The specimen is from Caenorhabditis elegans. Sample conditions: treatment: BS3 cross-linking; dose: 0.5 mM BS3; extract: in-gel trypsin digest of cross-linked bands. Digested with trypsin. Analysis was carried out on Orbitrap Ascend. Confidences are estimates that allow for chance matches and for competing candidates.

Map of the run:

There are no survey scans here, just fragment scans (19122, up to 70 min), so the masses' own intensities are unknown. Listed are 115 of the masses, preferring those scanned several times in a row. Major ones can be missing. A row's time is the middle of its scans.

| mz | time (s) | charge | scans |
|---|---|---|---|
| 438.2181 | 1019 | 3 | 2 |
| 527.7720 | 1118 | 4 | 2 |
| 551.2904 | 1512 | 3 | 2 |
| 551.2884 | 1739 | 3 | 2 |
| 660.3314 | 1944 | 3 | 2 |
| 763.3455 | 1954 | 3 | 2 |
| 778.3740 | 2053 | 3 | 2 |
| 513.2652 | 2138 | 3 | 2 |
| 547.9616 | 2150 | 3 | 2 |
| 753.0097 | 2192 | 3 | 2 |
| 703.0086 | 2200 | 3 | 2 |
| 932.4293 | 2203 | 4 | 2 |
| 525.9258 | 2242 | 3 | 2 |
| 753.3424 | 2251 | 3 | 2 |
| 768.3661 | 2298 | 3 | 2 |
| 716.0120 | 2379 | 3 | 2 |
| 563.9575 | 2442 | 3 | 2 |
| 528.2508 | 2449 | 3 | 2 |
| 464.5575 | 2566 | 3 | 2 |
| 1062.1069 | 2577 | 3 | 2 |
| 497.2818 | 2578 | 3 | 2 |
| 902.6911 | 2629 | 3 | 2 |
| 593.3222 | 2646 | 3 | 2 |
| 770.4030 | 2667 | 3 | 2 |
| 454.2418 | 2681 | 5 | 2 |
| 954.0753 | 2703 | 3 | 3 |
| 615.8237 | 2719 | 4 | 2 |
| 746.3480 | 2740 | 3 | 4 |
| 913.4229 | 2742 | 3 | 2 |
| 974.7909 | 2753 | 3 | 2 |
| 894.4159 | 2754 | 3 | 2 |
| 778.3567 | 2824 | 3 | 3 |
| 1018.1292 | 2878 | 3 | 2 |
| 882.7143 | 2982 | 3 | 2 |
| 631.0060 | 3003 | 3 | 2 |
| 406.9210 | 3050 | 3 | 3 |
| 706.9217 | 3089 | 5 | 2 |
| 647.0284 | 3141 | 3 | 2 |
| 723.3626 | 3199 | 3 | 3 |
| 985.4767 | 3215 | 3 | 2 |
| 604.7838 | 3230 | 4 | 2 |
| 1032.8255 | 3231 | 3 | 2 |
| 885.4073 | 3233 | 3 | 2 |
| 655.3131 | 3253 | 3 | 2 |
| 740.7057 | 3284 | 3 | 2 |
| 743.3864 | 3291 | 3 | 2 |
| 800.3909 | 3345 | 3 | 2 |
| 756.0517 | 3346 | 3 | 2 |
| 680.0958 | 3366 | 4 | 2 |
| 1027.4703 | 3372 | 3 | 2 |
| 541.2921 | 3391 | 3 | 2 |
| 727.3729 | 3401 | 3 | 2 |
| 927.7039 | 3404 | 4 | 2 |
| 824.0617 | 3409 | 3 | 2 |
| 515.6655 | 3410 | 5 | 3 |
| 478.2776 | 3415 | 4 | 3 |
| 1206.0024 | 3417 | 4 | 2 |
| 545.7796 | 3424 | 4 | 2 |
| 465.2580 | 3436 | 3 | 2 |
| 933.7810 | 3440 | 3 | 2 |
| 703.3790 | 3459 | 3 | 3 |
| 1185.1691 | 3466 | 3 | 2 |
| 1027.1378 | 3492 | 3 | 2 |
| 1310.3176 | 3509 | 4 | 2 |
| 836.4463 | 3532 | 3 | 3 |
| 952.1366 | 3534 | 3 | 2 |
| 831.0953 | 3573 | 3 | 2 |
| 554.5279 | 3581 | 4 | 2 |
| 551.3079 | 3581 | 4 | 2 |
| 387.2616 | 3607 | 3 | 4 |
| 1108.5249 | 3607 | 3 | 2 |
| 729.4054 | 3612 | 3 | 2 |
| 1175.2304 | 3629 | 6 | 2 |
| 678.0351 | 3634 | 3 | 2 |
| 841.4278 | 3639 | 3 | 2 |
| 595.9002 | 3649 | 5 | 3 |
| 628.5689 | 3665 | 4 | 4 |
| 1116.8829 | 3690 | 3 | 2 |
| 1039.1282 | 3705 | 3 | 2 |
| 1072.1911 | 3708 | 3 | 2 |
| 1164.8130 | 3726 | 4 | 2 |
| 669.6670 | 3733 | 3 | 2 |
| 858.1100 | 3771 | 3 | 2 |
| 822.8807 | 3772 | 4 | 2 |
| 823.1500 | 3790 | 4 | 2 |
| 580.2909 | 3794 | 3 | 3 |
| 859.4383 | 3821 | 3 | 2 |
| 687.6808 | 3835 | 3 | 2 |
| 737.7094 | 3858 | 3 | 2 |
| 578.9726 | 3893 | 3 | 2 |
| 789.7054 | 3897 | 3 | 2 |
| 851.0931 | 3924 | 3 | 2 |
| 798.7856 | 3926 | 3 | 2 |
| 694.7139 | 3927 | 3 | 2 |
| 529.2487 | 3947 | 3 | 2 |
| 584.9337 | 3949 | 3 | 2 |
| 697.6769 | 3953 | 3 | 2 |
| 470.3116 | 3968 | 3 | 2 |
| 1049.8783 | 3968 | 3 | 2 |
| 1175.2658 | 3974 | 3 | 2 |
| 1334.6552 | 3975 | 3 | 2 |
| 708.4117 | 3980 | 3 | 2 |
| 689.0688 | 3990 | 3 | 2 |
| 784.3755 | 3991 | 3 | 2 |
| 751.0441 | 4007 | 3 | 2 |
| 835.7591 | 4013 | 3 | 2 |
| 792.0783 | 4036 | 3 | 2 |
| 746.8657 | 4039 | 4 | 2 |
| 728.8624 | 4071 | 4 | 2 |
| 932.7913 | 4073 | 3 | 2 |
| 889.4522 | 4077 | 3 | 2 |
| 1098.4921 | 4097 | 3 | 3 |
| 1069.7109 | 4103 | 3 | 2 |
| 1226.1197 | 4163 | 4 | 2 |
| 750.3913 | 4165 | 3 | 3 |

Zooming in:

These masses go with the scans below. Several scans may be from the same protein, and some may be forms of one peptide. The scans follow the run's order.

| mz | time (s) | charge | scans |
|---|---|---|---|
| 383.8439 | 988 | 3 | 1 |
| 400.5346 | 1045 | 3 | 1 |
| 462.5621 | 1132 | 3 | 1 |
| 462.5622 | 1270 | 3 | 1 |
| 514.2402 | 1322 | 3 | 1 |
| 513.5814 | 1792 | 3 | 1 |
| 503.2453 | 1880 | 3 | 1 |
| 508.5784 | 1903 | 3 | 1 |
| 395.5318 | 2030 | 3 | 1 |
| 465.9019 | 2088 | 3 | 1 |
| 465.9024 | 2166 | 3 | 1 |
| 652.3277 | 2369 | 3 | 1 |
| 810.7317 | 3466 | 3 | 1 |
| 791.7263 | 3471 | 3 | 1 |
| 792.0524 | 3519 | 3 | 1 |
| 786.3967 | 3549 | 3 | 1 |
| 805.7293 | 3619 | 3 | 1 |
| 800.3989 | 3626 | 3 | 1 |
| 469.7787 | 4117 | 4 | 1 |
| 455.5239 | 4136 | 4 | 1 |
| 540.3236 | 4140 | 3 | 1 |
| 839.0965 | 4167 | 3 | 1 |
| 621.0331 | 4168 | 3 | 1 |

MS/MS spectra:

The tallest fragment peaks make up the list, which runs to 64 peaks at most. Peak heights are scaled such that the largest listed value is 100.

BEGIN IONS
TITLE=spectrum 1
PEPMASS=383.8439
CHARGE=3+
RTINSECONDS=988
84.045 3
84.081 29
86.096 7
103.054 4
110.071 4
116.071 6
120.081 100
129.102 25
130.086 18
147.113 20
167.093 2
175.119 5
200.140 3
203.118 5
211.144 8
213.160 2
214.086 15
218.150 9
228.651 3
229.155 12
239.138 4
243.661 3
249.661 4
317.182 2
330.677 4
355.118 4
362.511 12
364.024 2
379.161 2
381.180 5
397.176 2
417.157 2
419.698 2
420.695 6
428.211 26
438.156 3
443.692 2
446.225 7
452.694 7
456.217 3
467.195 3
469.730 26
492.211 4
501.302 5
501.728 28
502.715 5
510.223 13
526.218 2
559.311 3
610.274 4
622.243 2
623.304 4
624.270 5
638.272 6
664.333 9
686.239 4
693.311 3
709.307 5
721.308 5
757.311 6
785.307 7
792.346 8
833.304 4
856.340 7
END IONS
Peak labels: immonium K-NH3 = 84.08, immonium H = 110.07, immonium F = 120.08, y1-H2O+ = 129.10, y1-NH3+ = 130.09, y1+ = 147.11, y2-H2O+ = 200.14, y2+ = 218.15, p-CH4SO+++ = 362.51, b6++ = 417.16, y7-NH3++ = 419.70, y7++ = 428.21, y8-CH4SO++ = 469.73, y5+ = 501.30, y8++ = 501.73, b6+ = 833.30
Ranked matches:
1. FM[+15.9949]C[+57.0215]H[+57.0215]PSVAK - probable, 90%
From: Condensin complex subunit 1 (dpy-28, Q9U2M1)

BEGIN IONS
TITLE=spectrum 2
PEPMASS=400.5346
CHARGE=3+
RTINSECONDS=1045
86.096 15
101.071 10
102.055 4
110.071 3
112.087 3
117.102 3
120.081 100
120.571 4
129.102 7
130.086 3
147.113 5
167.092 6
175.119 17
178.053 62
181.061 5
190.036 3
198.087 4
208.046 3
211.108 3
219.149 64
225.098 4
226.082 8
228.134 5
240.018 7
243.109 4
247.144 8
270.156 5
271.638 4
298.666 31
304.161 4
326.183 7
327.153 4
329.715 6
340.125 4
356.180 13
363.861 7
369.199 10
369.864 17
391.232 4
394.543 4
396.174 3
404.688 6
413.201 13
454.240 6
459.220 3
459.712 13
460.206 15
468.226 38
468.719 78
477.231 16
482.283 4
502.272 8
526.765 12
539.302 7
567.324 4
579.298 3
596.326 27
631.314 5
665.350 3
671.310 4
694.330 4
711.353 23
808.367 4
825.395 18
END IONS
Peak labels: immonium L/I = 86.10, immonium Q = 101.07, immonium H = 110.07, immonium R-NH3 = 112.09, immonium F = 120.08, y1+ = 175.12, a2+ = 219.15, int. VQ = 228.13, int. QN = 243.11, b2+ = 247.14, y4++ = 270.16, y5++ = 298.67, y6++ = 356.18, y2+ = 369.20, y7-NH3++ = 404.69, y7++ = 413.20, y8-H2O++ = 468.23, y8-NH3++ = 468.72, y8++ = 477.23, y3+ = 482.28, y9++ = 526.77, y4+ = 539.30, y5-NH3+ = 579.30, y5+ = 596.33, y6-NH3+ = 694.33, y6+ = 711.35, y7-NH3+ = 808.37, y7+ = 825.40
Ranked matches:
1. FVQNDGGLH[+57.0215]R - probable, 90%
From: Condensin complex subunit 1 (dpy-28, Q9U2M1)

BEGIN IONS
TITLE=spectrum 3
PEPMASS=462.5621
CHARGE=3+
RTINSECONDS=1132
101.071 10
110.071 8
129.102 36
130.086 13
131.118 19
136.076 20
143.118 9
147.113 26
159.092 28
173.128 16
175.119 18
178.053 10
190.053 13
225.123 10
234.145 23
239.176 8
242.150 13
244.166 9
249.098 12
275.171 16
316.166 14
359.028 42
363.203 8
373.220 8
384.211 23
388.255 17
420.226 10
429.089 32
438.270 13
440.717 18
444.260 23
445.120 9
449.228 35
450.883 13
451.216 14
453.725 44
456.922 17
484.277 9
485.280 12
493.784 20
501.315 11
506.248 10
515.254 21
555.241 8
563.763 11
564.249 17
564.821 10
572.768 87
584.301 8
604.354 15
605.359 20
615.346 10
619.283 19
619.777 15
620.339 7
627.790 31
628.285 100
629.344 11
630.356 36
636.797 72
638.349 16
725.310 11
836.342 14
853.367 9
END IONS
Peak labels: immonium Q = 101.07, immonium H = 110.07, y1-H2O+ = 129.10, y1-NH3+ = 130.09, y1+ = 147.11, immonium W = 159.09, b2-NH3+ = 225.12, y2+ = 234.15, b2+ = 242.15, y3+ = 420.23, y6-H2O++ = 449.23, y7-H2O++ = 506.25, y7++ = 515.25, y8-H2O++ = 563.76, y8-NH3++ = 564.25, y8++ = 572.77, y9-H2O++ = 627.79, y9-NH3++ = 628.29, y9++ = 636.80
Ranked matches:
1. LQDNW[+15.9949]RHWSK - uncertain, 50%
2. LQDNWRH[+15.9949]WSK - outside chance, 10%
3. LQDNWRHW[+15.9949]SK - outside chance, 10%
4. something else - outside chance, 30%
From: Condensin complex subunit 1 (dpy-28, Q9U2M1), if the peptide is right

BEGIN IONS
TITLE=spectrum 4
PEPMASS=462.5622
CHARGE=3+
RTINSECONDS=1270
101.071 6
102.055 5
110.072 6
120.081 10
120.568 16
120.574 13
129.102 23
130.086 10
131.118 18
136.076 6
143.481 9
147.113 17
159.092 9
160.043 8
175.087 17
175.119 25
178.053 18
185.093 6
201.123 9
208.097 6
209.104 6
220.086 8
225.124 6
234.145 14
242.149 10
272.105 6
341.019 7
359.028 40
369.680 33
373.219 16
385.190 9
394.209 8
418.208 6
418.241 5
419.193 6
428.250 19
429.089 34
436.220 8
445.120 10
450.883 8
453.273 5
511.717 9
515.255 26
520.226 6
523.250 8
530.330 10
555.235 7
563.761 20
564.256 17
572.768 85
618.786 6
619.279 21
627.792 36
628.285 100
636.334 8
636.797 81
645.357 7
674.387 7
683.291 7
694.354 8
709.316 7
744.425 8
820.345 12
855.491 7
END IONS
Peak labels: immonium Q = 101.07, immonium H = 110.07, y1-H2O+ = 129.10, y1-NH3+ = 130.09, y1+ = 147.11, immonium W = 159.09, b2-NH3+ = 225.12, y2+ = 234.15, b2+ = 242.15, y3-H2O+ = 418.21, y3-NH3+ = 419.19, y3+ = 436.22, y7++ = 515.26, y8-H2O++ = 563.76, y8-NH3++ = 564.26, y8++ = 572.77, y9-H2O++ = 627.79, y9-NH3++ = 628.29, y9++ = 636.80
Ranked matches:
1. LQDNWRHW[+15.9949]SK - favoured, 70%
2. something else - outside chance, 30%
From: Condensin complex subunit 1 (dpy-28, Q9U2M1), if the peptide is right

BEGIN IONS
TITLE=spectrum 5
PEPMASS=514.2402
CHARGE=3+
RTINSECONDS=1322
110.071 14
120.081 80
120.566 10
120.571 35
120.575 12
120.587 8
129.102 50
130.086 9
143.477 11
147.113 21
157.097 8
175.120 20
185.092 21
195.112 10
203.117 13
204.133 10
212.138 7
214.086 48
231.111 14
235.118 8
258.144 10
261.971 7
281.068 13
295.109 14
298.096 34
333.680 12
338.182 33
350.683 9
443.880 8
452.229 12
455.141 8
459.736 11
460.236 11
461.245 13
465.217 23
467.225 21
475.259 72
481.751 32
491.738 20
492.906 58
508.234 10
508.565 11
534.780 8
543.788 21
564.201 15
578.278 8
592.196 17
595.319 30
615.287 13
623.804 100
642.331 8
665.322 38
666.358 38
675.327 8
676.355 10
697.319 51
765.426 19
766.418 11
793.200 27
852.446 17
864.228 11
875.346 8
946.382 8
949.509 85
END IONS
Peak labels: immonium H = 110.07, immonium F = 120.08, int. PS-CO = 157.10, y1+ = 175.12, int. PS = 185.09, b2-CH4SO+ = 231.11, int. HP = 235.12, int. KE = 258.14, b2+ = 295.11, int. C[+57.0215]H = 298.10, y5++ = 333.68, y2+ = 338.18, b3+ = 455.14, y11+++ = 465.22, y3+ = 467.23, y8++ = 475.26, p-CH4SO+++ = 492.91, p-H2O+++ = 508.23, p-NH3+++ = 508.57, y9-H2O++ = 534.78, y9++ = 543.79, b4+ = 592.20, y4+ = 595.32, y10-NH3++ = 615.29, y10++ = 623.80, y11-CH4SO++ = 665.32, y5+ = 666.36, y11++ = 697.32, y6+ = 765.43, y7+ = 852.45, b7+ = 875.35, b8+ = 946.38, y8+ = 949.51
Ranked matches:
1. FM[+15.9949]C[+57.0215]HPSVAKEYR - secure, 99%
From: Condensin complex subunit 1 (dpy-28, Q9U2M1)

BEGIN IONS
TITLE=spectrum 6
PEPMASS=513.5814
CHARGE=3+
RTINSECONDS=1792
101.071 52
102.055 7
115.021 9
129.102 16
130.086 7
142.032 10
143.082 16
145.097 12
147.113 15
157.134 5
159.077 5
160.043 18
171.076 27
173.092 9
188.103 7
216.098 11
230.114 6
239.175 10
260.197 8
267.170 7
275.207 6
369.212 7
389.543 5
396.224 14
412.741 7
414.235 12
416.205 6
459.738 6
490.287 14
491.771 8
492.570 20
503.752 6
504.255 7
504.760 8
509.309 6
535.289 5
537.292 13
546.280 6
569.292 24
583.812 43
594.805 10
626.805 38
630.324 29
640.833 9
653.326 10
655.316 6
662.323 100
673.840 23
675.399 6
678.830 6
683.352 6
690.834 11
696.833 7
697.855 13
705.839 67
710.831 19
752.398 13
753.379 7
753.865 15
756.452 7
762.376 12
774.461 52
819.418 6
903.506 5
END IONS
Peak labels: a1+ = 101.07, y1-H2O+ = 129.10, y1-NH3+ = 130.09, y1+ = 147.11, a2+ = 188.10, b2+ = 216.10, y2+ = 260.20, int. RVC[+57.0215] = 416.21, y9-CH4SO++ = 537.29, y9++ = 569.29, y10-CH4SO++ = 594.81, y10++ = 626.81, y11-CH4SO++ = 630.32, y11++ = 662.32, y12-CH4SO++ = 673.84, y5+ = 675.40, y12-H2O++ = 696.83, y12++ = 705.84, y7+ = 903.51
Ranked matches:
1. [+57.0215]-ASADSM[+15.9949]IDRVC[+57.0215]IK - outside chance, 35%
2. something else - favoured, 65%
From: Condensin complex subunit 1 (dpy-28, Q9U2M1), if the peptide is right

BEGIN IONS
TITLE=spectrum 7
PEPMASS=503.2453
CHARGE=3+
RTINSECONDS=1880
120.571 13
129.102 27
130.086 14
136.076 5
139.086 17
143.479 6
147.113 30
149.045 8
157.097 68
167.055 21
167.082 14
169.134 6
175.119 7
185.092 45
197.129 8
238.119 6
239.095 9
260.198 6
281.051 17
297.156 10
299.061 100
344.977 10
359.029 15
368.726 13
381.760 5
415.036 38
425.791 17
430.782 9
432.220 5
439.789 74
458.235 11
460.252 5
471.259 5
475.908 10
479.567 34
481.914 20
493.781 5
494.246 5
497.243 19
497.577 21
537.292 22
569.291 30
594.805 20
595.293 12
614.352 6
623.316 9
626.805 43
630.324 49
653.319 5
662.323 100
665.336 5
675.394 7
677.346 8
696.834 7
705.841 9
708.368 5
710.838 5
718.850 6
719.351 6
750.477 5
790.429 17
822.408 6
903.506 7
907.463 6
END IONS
Peak labels: y1-H2O+ = 129.10, y1-NH3+ = 130.09, y1+ = 147.11, a2+ = 157.10, b2-H2O+ = 167.08, b2+ = 185.09, b3-H2O+ = 238.12, y2+ = 260.20, p-CH4SO+++ = 481.91, p-H2O+++ = 497.24, p-H2O+++ M+1 = 497.58, y9-CH4SO++ = 537.29, y9++ = 569.29, y10-CH4SO++ = 594.81, y10++ = 626.81, y11-CH4SO++ = 630.32, y11-H2O++ = 653.32, y11++ = 662.32, y5+ = 675.39, y12-H2O++ = 696.83, y12++ = 705.84, y6+ = 790.43, y7+ = 903.51
Ranked matches:
1. [+26.0157]-ASADSM[+15.9949]IDRVC[+57.0215]IK - favoured, 70%
2. something else - outside chance, 30%
From: Condensin complex subunit 1 (dpy-28, Q9U2M1), if the peptide is right

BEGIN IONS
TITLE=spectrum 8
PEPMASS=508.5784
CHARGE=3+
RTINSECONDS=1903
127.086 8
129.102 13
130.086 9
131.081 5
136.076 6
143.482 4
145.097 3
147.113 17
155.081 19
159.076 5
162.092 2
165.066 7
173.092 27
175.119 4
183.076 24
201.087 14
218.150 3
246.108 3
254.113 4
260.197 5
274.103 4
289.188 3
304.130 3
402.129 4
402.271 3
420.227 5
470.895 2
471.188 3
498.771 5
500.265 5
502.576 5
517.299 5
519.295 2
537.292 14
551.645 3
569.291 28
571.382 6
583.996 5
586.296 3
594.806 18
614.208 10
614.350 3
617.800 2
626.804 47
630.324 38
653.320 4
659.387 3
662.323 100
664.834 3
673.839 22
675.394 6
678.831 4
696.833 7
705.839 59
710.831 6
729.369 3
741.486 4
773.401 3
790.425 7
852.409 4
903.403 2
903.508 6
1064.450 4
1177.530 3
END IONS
Peak labels: y1-H2O+ = 129.10, y1-NH3+ = 130.09, int. SA-CO = 131.08, y1+ = 147.11, int. SA = 159.08, a2+ = 173.09, b2-H2O+ = 183.08, b2+ = 201.09, b3-H2O+ = 254.11, y2+ = 260.20, int. SAD = 274.10, y3+ = 420.23, y12+++ = 470.90, p-H2O+++ = 502.58, y4+ = 519.30, y9-CH4SO++ = 537.29, y9++ = 569.29, y10-CH4SO++ = 594.81, y10-H2O++ = 617.80, y10++ = 626.80, y11-CH4SO++ = 630.32, y11-H2O++ = 653.32, y11++ = 662.32, y12-CH4SO++ = 673.84, y5+ = 675.39, y12-H2O++ = 696.83, y12++ = 705.84, y6-NH3+ = 773.40, y6+ = 790.43, y7+ = 903.51
Ranked matches:
1. [+42.0106]-ASADSM[+15.9949]IDRVC[+57.0215]IK - probable, 85%
2. something else - outside chance, 15%
From: Condensin complex subunit 1 (dpy-28, Q9U2M1)

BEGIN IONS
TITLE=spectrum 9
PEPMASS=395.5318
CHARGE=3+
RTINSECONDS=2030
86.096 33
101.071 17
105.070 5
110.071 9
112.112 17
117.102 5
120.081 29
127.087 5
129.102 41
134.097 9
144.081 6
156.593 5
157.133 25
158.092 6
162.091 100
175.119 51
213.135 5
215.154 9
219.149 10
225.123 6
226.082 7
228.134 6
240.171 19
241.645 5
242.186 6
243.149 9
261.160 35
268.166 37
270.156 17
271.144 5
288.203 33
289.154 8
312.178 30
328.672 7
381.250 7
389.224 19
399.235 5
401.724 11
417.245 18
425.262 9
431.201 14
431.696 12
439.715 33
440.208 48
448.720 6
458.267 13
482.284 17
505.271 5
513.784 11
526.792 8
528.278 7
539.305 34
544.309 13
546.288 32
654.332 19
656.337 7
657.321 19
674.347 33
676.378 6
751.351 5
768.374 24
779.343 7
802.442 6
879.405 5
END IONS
Peak labels: immonium L/I = 86.10, immonium Q = 101.07, immonium H = 110.07, immonium F = 120.08, y2++ = 156.59, y1-NH3+ = 158.09, a1+ = 162.09, y1+ = 175.12, y3++ = 213.14, int. VQ = 228.13, y4++ = 241.65, a2+ = 261.16, y5++ = 270.16, b2-H2O+ = 271.14, b2+ = 289.15, y2+ = 312.18, y3+ = 425.26, y8-H2O++ = 439.72, y8-NH3++ = 440.21, y8++ = 448.72, y4+ = 482.28, y5+ = 539.31, y6+ = 654.33, y7-NH3+ = 751.35, y7+ = 768.37, y8-NH3+ = 879.41
Ranked matches:
1. [+42.0106]-FVQNDGGLHR - favoured, 80%
2. something else - outside chance, 20%
From: Condensin complex subunit 1 (dpy-28, Q9U2M1), if the peptide is right

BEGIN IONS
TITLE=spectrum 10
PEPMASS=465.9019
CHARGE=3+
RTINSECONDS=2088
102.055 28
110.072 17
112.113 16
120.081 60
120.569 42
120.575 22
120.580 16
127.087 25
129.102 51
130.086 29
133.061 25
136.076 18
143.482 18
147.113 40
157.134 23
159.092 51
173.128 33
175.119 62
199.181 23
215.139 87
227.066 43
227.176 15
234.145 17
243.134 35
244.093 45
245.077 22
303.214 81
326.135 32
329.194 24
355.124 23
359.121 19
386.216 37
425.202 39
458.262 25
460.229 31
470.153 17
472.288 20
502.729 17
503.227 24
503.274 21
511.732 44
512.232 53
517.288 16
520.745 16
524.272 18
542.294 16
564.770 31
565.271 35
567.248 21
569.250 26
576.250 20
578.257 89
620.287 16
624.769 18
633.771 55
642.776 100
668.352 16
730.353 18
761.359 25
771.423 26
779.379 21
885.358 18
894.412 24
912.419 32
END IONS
Peak labels: immonium H = 110.07, a1+ = 112.11, y1-H2O+ = 129.10, y1-NH3+ = 130.09, y1+ = 147.11, immonium W = 159.09, y2+ = 234.15, p-NH3+++ = 460.23, y8++ = 564.77, y8++ M+1 = 565.27, y9-NH3++ = 620.29
Ranked matches:
1. [+26.0157]-LQDNWRHWSK - uncertain, 40%
2. something else - uncertain, 60%
From: Condensin complex subunit 1 (dpy-28, Q9U2M1), if the peptide is right

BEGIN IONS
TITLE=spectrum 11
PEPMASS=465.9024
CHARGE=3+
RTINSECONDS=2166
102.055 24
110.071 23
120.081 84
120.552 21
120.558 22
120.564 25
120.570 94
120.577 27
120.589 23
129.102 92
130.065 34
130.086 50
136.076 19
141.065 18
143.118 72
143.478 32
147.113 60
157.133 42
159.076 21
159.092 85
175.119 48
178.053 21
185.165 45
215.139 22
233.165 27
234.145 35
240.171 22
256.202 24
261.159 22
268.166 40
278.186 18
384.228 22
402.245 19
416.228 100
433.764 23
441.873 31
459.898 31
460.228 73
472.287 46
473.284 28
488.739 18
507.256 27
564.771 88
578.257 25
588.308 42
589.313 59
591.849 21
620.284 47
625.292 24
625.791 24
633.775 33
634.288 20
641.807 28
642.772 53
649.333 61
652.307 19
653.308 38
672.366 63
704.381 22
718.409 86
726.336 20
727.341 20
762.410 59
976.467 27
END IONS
Peak labels: immonium H = 110.07, y1-H2O+ = 129.10, y1-NH3+ = 130.09, y1+ = 147.11, immonium W = 159.09, y2+ = 234.15, a2+ = 240.17, b2+ = 268.17, p-H2O+++ = 459.90, p-NH3+++ = 460.23, b7++ = 488.74, y7++ = 507.26, y8++ = 564.77, y9-NH3++ = 620.28, b9++ = 625.29, b9++ M+1 = 625.79, b7+ = 976.47
Ranked matches:
1. [+26.0157]-LQDNWRHWSK - favoured, 70%
2. something else - outside chance, 30%
From: Condensin complex subunit 1 (dpy-28, Q9U2M1), if the peptide is right

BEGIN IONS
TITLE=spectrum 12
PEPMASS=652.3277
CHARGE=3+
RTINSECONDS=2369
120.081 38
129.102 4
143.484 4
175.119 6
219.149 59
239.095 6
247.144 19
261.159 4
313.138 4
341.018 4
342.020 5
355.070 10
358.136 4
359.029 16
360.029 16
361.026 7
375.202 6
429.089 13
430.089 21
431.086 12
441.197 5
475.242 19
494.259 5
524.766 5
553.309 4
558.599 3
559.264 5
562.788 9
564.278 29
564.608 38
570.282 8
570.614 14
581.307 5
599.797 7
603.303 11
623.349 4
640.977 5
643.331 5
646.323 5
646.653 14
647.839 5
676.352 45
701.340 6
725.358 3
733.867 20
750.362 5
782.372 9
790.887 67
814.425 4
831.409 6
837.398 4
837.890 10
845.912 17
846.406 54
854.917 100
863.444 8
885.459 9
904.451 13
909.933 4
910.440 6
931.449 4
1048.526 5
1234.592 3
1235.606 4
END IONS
Compared with scan 2, the neutral mass is about 755.38 Da heavier. Shared peaks include scan 2's b2+ and y1+. Moved by the same mass, divided by the ion's charge: scan 2's y4++ to 647.84 (y10++ here), y5++ to 676.35 (y11++ here), y6++ to 733.87 (y12++ here), y7++ to 790.89 (y13++ here), y8++ to 854.92 (y14++ here).
Peak labels: immonium F = 120.08, y1+ = 175.12, a2+ = 219.15, b2+ = 247.14, int. QND = 358.14, b3+ = 375.20, y3+ = 475.24, y7++ = 494.26, b10++ = 562.79, y14+++ = 570.28, y14+++ M+1 = 570.61, y15+++ = 603.30, p-H2O+++ = 646.32, p-NH3+++ = 646.65, y10++ = 647.84, y11++ = 676.35, y12-NH3++ = 725.36, y12++ = 733.87, y13-NH3++ = 782.37, y13++ = 790.89, y14-H2O++ = 845.91, y14-NH3++ = 846.41, y14++ = 854.92, y15++ = 904.45
Ranked matches:
1. FVQNDGGLHRLQDNWR - secure, 99%
From: Condensin complex subunit 1 (dpy-28, Q9U2M1)

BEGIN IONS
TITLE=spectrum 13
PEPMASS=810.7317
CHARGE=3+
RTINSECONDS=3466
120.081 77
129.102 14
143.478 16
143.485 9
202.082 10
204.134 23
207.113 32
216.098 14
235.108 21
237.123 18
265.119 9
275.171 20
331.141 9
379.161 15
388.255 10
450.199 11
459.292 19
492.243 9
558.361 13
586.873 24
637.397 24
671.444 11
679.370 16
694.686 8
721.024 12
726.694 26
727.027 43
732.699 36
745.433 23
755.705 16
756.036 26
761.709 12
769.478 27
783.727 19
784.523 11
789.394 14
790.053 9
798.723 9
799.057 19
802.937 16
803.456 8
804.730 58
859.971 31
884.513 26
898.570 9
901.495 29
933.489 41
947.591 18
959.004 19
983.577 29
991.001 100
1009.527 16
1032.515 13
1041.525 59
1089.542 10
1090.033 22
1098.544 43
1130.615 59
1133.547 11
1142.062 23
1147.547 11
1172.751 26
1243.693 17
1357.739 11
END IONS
Peak labels: -
Ranked matches: no peptide assigned

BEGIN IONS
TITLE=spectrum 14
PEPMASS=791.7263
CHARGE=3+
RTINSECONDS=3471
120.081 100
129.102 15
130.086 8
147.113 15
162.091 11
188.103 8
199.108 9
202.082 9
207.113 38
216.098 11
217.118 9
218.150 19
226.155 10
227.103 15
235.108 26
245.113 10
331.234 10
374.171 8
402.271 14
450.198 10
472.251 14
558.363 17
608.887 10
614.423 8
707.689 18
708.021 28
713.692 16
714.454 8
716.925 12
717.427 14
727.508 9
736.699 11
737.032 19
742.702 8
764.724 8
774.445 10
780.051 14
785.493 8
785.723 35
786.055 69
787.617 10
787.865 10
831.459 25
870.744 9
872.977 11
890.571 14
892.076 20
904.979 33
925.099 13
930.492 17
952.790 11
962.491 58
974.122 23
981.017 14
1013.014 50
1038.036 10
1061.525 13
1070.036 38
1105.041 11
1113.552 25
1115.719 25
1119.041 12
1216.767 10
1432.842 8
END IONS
Peak labels: immonium F = 120.08, y1-H2O+ = 129.10, y1-NH3+ = 130.09, y1+ = 147.11, int. NT-CO = 188.10, int. TP = 199.11, int. SN = 202.08, a2+ = 207.11, int. NT = 216.10, y2+ = 218.15, int. PK = 226.16, b2+ = 235.11, y3+ = 331.23, y4+ = 402.27, b4+ = 450.20, y10++ = 558.36, y11++ = 608.89, y6+ = 614.42, y19+++ = 713.69, int. PKYLLV = 714.45, y13++ = 716.93, y13++ M+1 = 717.43, y7+ = 727.51, y20+++ = 742.70, y14++ = 774.45, p-H2O+++ = 785.72, p-NH3+++ = 786.06, y15++ = 831.46, y16-CH4SO++ = 872.98, y8+ = 890.57, y16++ = 904.98, y17-CH4SO++ = 930.49, y17++ = 962.49, y18-CH4SO++ = 981.02, y18++ = 1013.01, y19-CH4SO++ = 1038.04, y19-NH3++ = 1061.53, y19++ = 1070.04, y20++ = 1113.55, y10+ = 1115.72, y11+ = 1216.77, y13+ = 1432.84
Ranked matches:
1. FSNTDM[+15.9949]NDSETPKYLLVALAK - secure, 99%
From: Condensin complex subunit 1 (dpy-28, Q9U2M1)

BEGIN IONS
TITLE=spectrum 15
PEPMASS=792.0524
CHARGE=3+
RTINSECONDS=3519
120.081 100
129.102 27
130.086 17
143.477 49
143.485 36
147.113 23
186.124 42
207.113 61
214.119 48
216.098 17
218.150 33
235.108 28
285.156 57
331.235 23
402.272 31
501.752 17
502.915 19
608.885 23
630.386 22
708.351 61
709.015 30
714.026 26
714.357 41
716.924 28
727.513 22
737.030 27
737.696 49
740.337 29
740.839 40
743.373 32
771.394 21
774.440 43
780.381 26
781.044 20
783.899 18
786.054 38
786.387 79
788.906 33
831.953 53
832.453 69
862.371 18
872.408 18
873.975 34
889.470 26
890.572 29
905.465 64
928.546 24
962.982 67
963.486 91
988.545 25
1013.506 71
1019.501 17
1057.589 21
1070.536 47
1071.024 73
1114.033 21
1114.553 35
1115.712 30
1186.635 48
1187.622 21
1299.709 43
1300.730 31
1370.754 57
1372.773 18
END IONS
Compared with scan 14, the neutral mass is about 0.98 Da heavier. Recurring here: scan 14's y3+, y4+, y7+, y8+, y10+, y11++, y13++ and y14++. Moved by the same mass, divided by the ion's charge: scan 14's y15++ to 831.95, y16++ to 905.47, y17++ to 962.98, y18++ to 1013.51, y19++ to 1070.54.
Peak labels: immonium F = 120.08, y1-H2O+ = 129.10, y1-NH3+ = 130.09, y1+ = 147.11, a2+ = 207.11, y2+ = 218.15, b2+ = 235.11, y3+ = 331.24, y4+ = 402.27, y11++ = 608.89, y19+++ = 714.03, y19+++ M+1 = 714.36, y13++ = 716.92, y7+ = 727.51, y14++ = 774.44, p-H2O+++ = 786.05, p-NH3+++ = 786.39, y15++ = 831.95, y15++ M+1 = 832.45, y8+ = 890.57, y16++ = 905.47, y17++ = 962.98, y17++ M+1 = 963.49, y18++ = 1013.51, y19++ = 1070.54, y10+ = 1115.71
Ranked matches:
1. FSNTDM[+15.9949]N[+0.9840]DSETPKYLLVALAK - secure, 99%
From: Condensin complex subunit 1 (dpy-28, Q9U2M1)

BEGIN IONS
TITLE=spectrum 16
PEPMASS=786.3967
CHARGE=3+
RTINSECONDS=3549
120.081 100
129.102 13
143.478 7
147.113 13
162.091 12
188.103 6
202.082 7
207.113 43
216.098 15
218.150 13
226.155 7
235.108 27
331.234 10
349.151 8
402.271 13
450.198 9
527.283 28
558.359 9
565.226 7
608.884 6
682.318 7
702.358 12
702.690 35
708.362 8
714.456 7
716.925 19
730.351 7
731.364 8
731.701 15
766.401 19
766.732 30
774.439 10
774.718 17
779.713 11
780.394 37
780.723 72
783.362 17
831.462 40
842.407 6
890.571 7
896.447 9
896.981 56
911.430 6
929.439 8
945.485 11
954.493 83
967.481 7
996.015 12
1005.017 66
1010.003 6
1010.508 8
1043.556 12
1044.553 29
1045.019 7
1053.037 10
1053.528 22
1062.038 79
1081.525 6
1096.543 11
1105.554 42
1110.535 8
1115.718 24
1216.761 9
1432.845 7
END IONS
Compared with scan 14, this peptide measures about 15.99 Da lighter. The peaks in common include scan 14's y10+, y10++, y11+, y11++, y13+, y13++, y14++ and y15++. Shifted by that mass, divided by the ion's charge: that scan's y16++ to 896.98, y17++ to 954.49, y18++ to 1005.02, y19++ to 1062.04, y19+++ to 708.36.
Peak labels: immonium F = 120.08, y1-H2O+ = 129.10, y1+ = 147.11, int. NT-CO = 188.10, int. SN = 202.08, a2+ = 207.11, int. NT = 216.10, y2+ = 218.15, int. PK = 226.16, b2+ = 235.11, y3+ = 331.23, b3+ = 349.15, y4+ = 402.27, b4+ = 450.20, y10++ = 558.36, b5+ = 565.23, y11++ = 608.88, y19+++ = 708.36, int. PKYLLV = 714.46, y13++ = 716.93, y14++ = 774.44, p-H2O+++ = 780.39, p-NH3+++ = 780.72, y15++ = 831.46, y8+ = 890.57, y16++ = 896.98, y17-H2O++ = 945.49, y17++ = 954.49, y18-H2O++ = 996.02, y18++ = 1005.02, y19-H2O++ = 1053.04, y19-NH3++ = 1053.53, y19++ = 1062.04, y20-H2O++ = 1096.54, y20++ = 1105.55, y10+ = 1115.72, y11+ = 1216.76, y13+ = 1432.85
Ranked matches:
1. FSNTDMNDSETPKYLLVALAK - secure, 99%
From: Condensin complex subunit 1 (dpy-28, Q9U2M1)

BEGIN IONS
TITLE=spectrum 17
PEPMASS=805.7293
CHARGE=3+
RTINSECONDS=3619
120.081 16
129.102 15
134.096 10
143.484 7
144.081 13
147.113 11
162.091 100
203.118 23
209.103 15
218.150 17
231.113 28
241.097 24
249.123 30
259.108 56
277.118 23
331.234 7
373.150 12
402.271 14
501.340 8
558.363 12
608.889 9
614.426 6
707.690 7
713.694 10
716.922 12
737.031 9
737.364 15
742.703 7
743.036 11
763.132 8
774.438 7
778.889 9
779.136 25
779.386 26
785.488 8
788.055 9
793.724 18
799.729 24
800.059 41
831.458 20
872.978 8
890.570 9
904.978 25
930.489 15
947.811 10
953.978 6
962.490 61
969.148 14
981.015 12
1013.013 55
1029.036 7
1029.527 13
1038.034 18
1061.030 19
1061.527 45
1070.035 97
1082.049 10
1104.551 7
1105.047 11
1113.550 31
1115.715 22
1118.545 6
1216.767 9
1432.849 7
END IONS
Compared with scan 14, this peptide measures about 42.01 Da heavier. Recurring here: that scan's y15++, y16++, y17++, y18++, y19++, y19+++, y20++ and y20+++. Moved by the same mass: that scan's b2+ to 277.12.
Peak labels: immonium F = 120.08, y1-H2O+ = 129.10, y1+ = 147.11, a1+ = 162.09, y2+ = 218.15, a2+ = 249.12, b2-H2O+ = 259.11, b2+ = 277.12, y3+ = 331.23, b3-H2O+ = 373.15, y4+ = 402.27, y5+ = 501.34, y10++ = 558.36, y11++ = 608.89, y6+ = 614.43, y19+++ = 713.69, y13++ = 716.92, y20+++ = 742.70, y20+++ M+1 = 743.04, y14++ = 774.44, p-H2O+++ = 799.73, p-NH3+++ = 800.06, y15++ = 831.46, y16-CH4SO++ = 872.98, y8+ = 890.57, y16++ = 904.98, y17-CH4SO++ = 930.49, y17-NH3++ = 953.98, y17++ = 962.49, y18-CH4SO++ = 981.02, y18++ = 1013.01, y19-CH4SO++ = 1038.03, y19-H2O++ = 1061.03, y19-NH3++ = 1061.53, y19++ = 1070.04, y20-H2O++ = 1104.55, y20-NH3++ = 1105.05, y20++ = 1113.55, y10+ = 1115.72, y11+ = 1216.77, y13+ = 1432.85
Ranked matches:
1. [+42.0106]-FSNTDM[+15.9949]NDSETPKYLLVALAK - probable, 85%
2. something else - outside chance, 15%
From: Condensin complex subunit 1 (dpy-28, Q9U2M1)

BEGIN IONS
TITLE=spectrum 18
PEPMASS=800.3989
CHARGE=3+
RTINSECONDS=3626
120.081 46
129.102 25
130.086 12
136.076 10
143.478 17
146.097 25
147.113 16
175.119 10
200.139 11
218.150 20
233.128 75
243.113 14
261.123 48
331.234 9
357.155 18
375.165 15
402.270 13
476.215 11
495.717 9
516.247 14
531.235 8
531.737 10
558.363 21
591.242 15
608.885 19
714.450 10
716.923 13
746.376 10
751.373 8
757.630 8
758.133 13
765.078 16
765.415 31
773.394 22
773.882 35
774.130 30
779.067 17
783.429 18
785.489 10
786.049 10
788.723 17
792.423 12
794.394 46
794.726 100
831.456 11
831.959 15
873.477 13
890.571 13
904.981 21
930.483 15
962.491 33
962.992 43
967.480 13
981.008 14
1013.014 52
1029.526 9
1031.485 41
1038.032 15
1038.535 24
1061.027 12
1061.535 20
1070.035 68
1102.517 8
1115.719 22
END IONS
Relative to scan 14, this peptide measures about 26.02 Da heavier. The peaks in common include that scan's y10++, y11++, y13++, y15++, y16++, y17++, y18++ and y19++. Moved by the same mass: scan 14's b2+ to 261.12, b4+ to 476.22.
Peak labels: immonium F = 120.08, y1-H2O+ = 129.10, y1-NH3+ = 130.09, immonium Y = 136.08, a1+ = 146.10, y1+ = 147.11, y2-H2O+ = 200.14, y2+ = 218.15, a2+ = 233.13, b2-H2O+ = 243.11, b2+ = 261.12, y3+ = 331.23, b3-H2O+ = 357.16, b3+ = 375.17, y4+ = 402.27, b4+ = 476.22, y10++ = 558.36, b5+ = 591.24, y11++ = 608.89, int. PKYLLV = 714.45, y13++ = 716.92, p-CH4SO+++ = 779.07, p-H2O+++ = 794.39, p-NH3+++ = 794.73, y15++ = 831.46, y15++ M+1 = 831.96, y8+ = 890.57, y16++ = 904.98, y17++ = 962.49, y17++ M+1 = 962.99, y18++ = 1013.01, y19-CH4SO++ = 1038.03, y19-CH4SO++ M+1 = 1038.54, y19-H2O++ = 1061.03, y19-H2O++ M+1 = 1061.54, y19++ = 1070.04, y10+ = 1115.72
Ranked matches:
1. [+26.0157]-FSNTDM[+15.9949]NDSETPKYLLVALAK - probable, 85%
2. something else - outside chance, 15%
From: Condensin complex subunit 1 (dpy-28, Q9U2M1)

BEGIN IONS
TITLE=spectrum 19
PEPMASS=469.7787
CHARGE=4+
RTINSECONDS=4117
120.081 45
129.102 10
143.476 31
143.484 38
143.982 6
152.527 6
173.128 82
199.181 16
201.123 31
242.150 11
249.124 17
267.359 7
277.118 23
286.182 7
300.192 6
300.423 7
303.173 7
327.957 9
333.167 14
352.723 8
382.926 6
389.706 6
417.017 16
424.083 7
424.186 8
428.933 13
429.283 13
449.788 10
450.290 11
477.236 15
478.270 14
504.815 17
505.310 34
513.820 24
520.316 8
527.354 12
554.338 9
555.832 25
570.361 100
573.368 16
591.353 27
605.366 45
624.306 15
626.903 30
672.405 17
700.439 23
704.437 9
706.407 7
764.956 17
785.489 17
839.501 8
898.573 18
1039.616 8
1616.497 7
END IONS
Peak labels: immonium F = 120.08, y1-H2O+ = 129.10, a2+ = 173.13, b2+ = 201.12, int. IQ = 242.15, int. FE-CO = 249.12, int. FE = 277.12, y7+++ = 300.19, int. FEF = 424.19, y3+ = 429.28, y7++ = 449.79, y7++ M+1 = 450.29, b4+ = 477.24, y8-H2O++ = 504.82, y8-NH3++ = 505.31, y8++ = 513.82, y9++ = 570.36, b5+ = 624.31, y10++ = 626.90, y5+ = 672.41, y11++ = 700.44, y12++ = 764.96, y6+ = 785.49, y7+ = 898.57
Ranked matches:
1. TVFEFLIQLLKDK[+57.0215]PK - favoured, 65%
2. something else - outside chance, 35%
From: Condensin complex subunit 1 (dpy-28, Q9U2M1), if the peptide is right

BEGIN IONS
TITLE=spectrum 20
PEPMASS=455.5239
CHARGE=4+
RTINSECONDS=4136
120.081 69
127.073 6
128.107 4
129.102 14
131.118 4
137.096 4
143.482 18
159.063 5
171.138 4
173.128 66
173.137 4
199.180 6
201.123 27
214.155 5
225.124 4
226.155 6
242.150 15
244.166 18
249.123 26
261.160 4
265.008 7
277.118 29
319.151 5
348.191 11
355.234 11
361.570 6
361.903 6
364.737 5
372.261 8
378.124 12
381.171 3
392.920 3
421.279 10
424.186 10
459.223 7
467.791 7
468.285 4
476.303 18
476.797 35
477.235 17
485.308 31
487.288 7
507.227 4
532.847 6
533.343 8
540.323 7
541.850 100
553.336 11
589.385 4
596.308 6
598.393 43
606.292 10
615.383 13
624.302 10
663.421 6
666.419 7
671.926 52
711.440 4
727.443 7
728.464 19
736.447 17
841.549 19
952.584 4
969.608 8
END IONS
Peak labels: immonium F = 120.08, y1-H2O+ = 129.10, a2+ = 173.13, b2+ = 201.12, int. IQ-CO = 214.16, y2-H2O+ = 226.16, int. IQ = 242.15, y2+ = 244.17, int. FE-CO = 249.12, int. FL = 261.16, int. FE = 277.12, b3+ = 348.19, y3-NH3+ = 355.23, y9+++ = 361.57, y9+++ M+1 = 361.90, y6++ = 364.74, y3+ = 372.26, y7++ = 421.28, int. FEF = 424.19, b4-H2O+ = 459.22, y8-H2O++ = 476.30, y8-NH3++ = 476.80, b4+ = 477.24, y8++ = 485.31, y4+ = 487.29, y9-H2O++ = 532.85, y13+++ = 540.32, y9++ = 541.85, y10-H2O++ = 589.39, a5+ = 596.31, y10++ = 598.39, b5-H2O+ = 606.29, y5+ = 615.38, b5+ = 624.30, y11++ = 671.93, y6-NH3+ = 711.44, y12-H2O++ = 727.44, y6+ = 728.46, y12++ = 736.45, y7+ = 841.55, y8-NH3+ = 952.58, y8+ = 969.61
Ranked matches:
1. TVFEFLIQLLKDKPK - secure, 99%
From: Condensin complex subunit 1 (dpy-28, Q9U2M1)

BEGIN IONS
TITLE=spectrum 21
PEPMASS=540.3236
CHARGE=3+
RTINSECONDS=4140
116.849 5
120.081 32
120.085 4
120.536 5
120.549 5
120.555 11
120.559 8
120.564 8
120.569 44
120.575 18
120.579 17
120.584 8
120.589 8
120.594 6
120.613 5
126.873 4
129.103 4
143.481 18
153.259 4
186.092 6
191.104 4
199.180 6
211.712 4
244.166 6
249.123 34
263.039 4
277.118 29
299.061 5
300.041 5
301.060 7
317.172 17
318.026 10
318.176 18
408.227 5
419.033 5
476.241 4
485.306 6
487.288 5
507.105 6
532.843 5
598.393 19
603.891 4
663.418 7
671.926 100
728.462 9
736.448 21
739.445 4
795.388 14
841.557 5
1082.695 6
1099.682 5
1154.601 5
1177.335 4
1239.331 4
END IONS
Against scan 20, the neutral mass is about 200.12 Da lighter. The peaks in common include scan 20's y2+, y4+, y6+, y7+, y8++, y10++, y11++ and y12++. Moved by the same mass: scan 20's b4+ to 277.12 (b2+ here).
Peak labels: immonium F = 120.08, y1-H2O+ = 129.10, y2+ = 244.17, a2+ = 249.12, b2+ = 277.12, y8++ = 485.31, y4+ = 487.29, y9-H2O++ = 532.84, y10++ = 598.39, y11-NH3++ = 663.42, y11++ = 671.93, y6+ = 728.46, y12++ = 736.45, y7+ = 841.56, y9+ = 1082.70
Ranked matches:
1. FEFLIQLLKDKPK - secure, 99%
From: Condensin complex subunit 1 (dpy-28, Q9U2M1)

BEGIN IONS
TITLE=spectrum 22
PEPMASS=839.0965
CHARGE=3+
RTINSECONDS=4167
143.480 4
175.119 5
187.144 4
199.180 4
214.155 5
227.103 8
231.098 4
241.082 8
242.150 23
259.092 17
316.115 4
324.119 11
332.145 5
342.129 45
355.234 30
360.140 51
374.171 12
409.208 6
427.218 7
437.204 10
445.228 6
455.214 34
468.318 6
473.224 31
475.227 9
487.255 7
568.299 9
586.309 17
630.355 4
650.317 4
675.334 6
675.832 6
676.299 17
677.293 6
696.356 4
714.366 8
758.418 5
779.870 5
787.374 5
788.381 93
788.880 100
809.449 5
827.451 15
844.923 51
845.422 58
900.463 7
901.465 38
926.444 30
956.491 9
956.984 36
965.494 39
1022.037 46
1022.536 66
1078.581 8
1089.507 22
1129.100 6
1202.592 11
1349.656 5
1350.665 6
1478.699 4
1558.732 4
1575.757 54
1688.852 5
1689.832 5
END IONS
Peak labels: y1+ = 175.12, int. IQ-CO = 214.16, int. PE = 227.10, a2+ = 231.10, b2-H2O+ = 241.08, int. IQ = 242.15, b2+ = 259.09, a3+ = 332.15, b3-H2O+ = 342.13, int. IIQ = 355.23, b3+ = 360.14, int. PEF = 374.17, a4+ = 445.23, b4-H2O+ = 455.21, int. IIQL = 468.32, b4+ = 473.22, y4+ = 475.23, int. LPEF = 487.26, b5-H2O+ = 568.30, b5+ = 586.31, int. PEFLY = 650.32, y11++ = 675.33, y11++ M+1 = 675.83, y6+ = 676.30, b6-H2O+ = 696.36, b6+ = 714.37, y13-NH3++ = 779.87, int. PEFLYH = 787.37, y13++ = 788.38, y13++ M+1 = 788.88, b7+ = 827.45, y14++ = 844.92, y14++ M+1 = 845.42, y15++ = 901.47, y8+ = 926.44, y16-H2O++ = 956.49, y16-NH3++ = 956.98, y16++ = 965.49, y17++ = 1022.04, y17++ M+1 = 1022.54, y18++ = 1078.58, y9+ = 1089.51, y19++ = 1129.10, y10+ = 1202.59, y11+ = 1349.66, y11+ M+1 = 1350.67, y12+ = 1478.70, y13-NH3+ = 1558.73, y13+ = 1575.76, y14+ = 1688.85
Ranked matches:
1. [+42.0106]-TDTIIQLLPEFLYHLSNGNER - favoured, 80%
2. something else - outside chance, 20%
From: Condensin complex subunit 1 (dpy-28, Q9U2M1), if the peptide is right

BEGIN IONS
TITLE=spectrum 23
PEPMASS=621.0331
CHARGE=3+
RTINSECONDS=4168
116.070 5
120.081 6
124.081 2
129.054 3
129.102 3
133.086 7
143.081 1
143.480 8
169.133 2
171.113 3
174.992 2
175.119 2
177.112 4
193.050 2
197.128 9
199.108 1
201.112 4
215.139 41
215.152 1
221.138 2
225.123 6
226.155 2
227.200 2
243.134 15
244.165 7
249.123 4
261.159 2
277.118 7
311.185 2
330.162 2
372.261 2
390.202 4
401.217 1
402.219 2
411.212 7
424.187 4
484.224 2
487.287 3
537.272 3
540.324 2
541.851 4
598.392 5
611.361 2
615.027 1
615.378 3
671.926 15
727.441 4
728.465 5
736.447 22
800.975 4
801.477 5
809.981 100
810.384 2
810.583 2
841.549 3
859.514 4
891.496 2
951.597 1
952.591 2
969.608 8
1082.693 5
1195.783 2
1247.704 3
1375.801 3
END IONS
Relative to scan 20, the neutral mass is about 42.01 Da heavier. Recurring here: scan 20's y6+, y7+, y8+, y9++, y10++, y11++, y12++ and y13+++. Moved by the same mass: that scan's b2+ to 243.13, b3+ to 390.20.
Peak labels: a1+ = 116.07, immonium F = 120.08, y1-H2O+ = 129.10, a2+ = 215.14, b2-H2O+ = 225.12, y2-H2O+ = 226.16, b2+ = 243.13, y2+ = 244.17, int. FE-CO = 249.12, int. FL = 261.16, int. FE = 277.12, y3+ = 372.26, b3+ = 390.20, int. FEF = 424.19, y4+ = 487.29, int. FEFL = 537.27, y13+++ = 540.32, y9++ = 541.85, y10++ = 598.39, p-H2O+++ = 615.03, y5+ = 615.38, y11++ = 671.93, y12-H2O++ = 727.44, y6+ = 728.47, y12++ = 736.45, y13-H2O++ = 800.98, y13-H2O++ M+1 = 801.48, y13++ = 809.98, y7+ = 841.55, y14++ = 859.51, y8-H2O+ = 951.60, y8-NH3+ = 952.59, y8+ = 969.61, y9+ = 1082.69, y10+ = 1195.78
Ranked matches:
1. [+42.0106]-TVFEFLIQLLKDKPK - probable, 85%
2. something else - outside chance, 15%
From: Condensin complex subunit 1 (dpy-28, Q9U2M1)

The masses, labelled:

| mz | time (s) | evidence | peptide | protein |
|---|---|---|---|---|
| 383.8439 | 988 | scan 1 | FM[+15.9949]C[+57.0215]H[+57.0215]PSVAK | dpy-28 |
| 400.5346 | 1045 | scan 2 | FVQNDGGLH[+57.0215]R | dpy-28 |
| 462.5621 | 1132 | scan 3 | LQDNW[+15.9949]RHWSK (uncertain) | dpy-28, if the peptide is right |
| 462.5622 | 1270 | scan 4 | LQDNWRHW[+15.9949]SK (uncertain) | dpy-28, if the peptide is right |
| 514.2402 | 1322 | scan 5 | FM[+15.9949]C[+57.0215]HPSVAKEYR | dpy-28 |
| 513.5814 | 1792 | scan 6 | [+57.0215]-ASADSM[+15.9949]IDRVC[+57.0215]IK (only a guess) | dpy-28, if the peptide is right |
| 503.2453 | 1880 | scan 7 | [+26.0157]-ASADSM[+15.9949]IDRVC[+57.0215]IK (uncertain) | dpy-28, if the peptide is right |
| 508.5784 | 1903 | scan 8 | [+42.0106]-ASADSM[+15.9949]IDRVC[+57.0215]IK | dpy-28 |
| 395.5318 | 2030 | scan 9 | [+42.0106]-FVQNDGGLHR (uncertain) | dpy-28, if the peptide is right |
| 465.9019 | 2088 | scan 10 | [+26.0157]-LQDNWRHWSK (only a guess) | dpy-28, if the peptide is right |
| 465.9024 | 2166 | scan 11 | [+26.0157]-LQDNWRHWSK (uncertain) | dpy-28, if the peptide is right |
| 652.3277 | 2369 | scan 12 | FVQNDGGLHRLQDNWR | dpy-28 |
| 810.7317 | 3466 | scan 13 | unknown | - |
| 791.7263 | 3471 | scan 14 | FSNTDM[+15.9949]NDSETPKYLLVALAK | dpy-28 |
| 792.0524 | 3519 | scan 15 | FSNTDM[+15.9949]N[+0.9840]DSETPKYLLVALAK | dpy-28 |
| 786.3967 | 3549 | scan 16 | FSNTDMNDSETPKYLLVALAK | dpy-28 |
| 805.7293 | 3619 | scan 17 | [+42.0106]-FSNTDM[+15.9949]NDSETPKYLLVALAK | dpy-28 |
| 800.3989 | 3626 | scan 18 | [+26.0157]-FSNTDM[+15.9949]NDSETPKYLLVALAK | dpy-28 |
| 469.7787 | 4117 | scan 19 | TVFEFLIQLLKDK[+57.0215]PK (uncertain) | dpy-28, if the peptide is right |
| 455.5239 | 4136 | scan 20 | TVFEFLIQLLKDKPK | dpy-28 |
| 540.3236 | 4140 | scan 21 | FEFLIQLLKDKPK | dpy-28 |
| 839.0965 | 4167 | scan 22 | [+42.0106]-TDTIIQLLPEFLYHLSNGNER (uncertain) | dpy-28, if the peptide is right |
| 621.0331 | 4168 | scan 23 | [+42.0106]-TVFEFLIQLLKDKPK | dpy-28 |

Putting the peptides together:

- Scans 1, 2, 5, 8, 12, 14, 15, 16, 17, 18, 20, 21 and 23: 8 peptides of Condensin complex subunit 1 (dpy-28, Q9U2M1). These scans cover residues 1296-1360 and 1365-1376 of its 1499 residues. Scans 3, 4, 6, 7, 9, 10, 11, 19 and 22 may belong here too.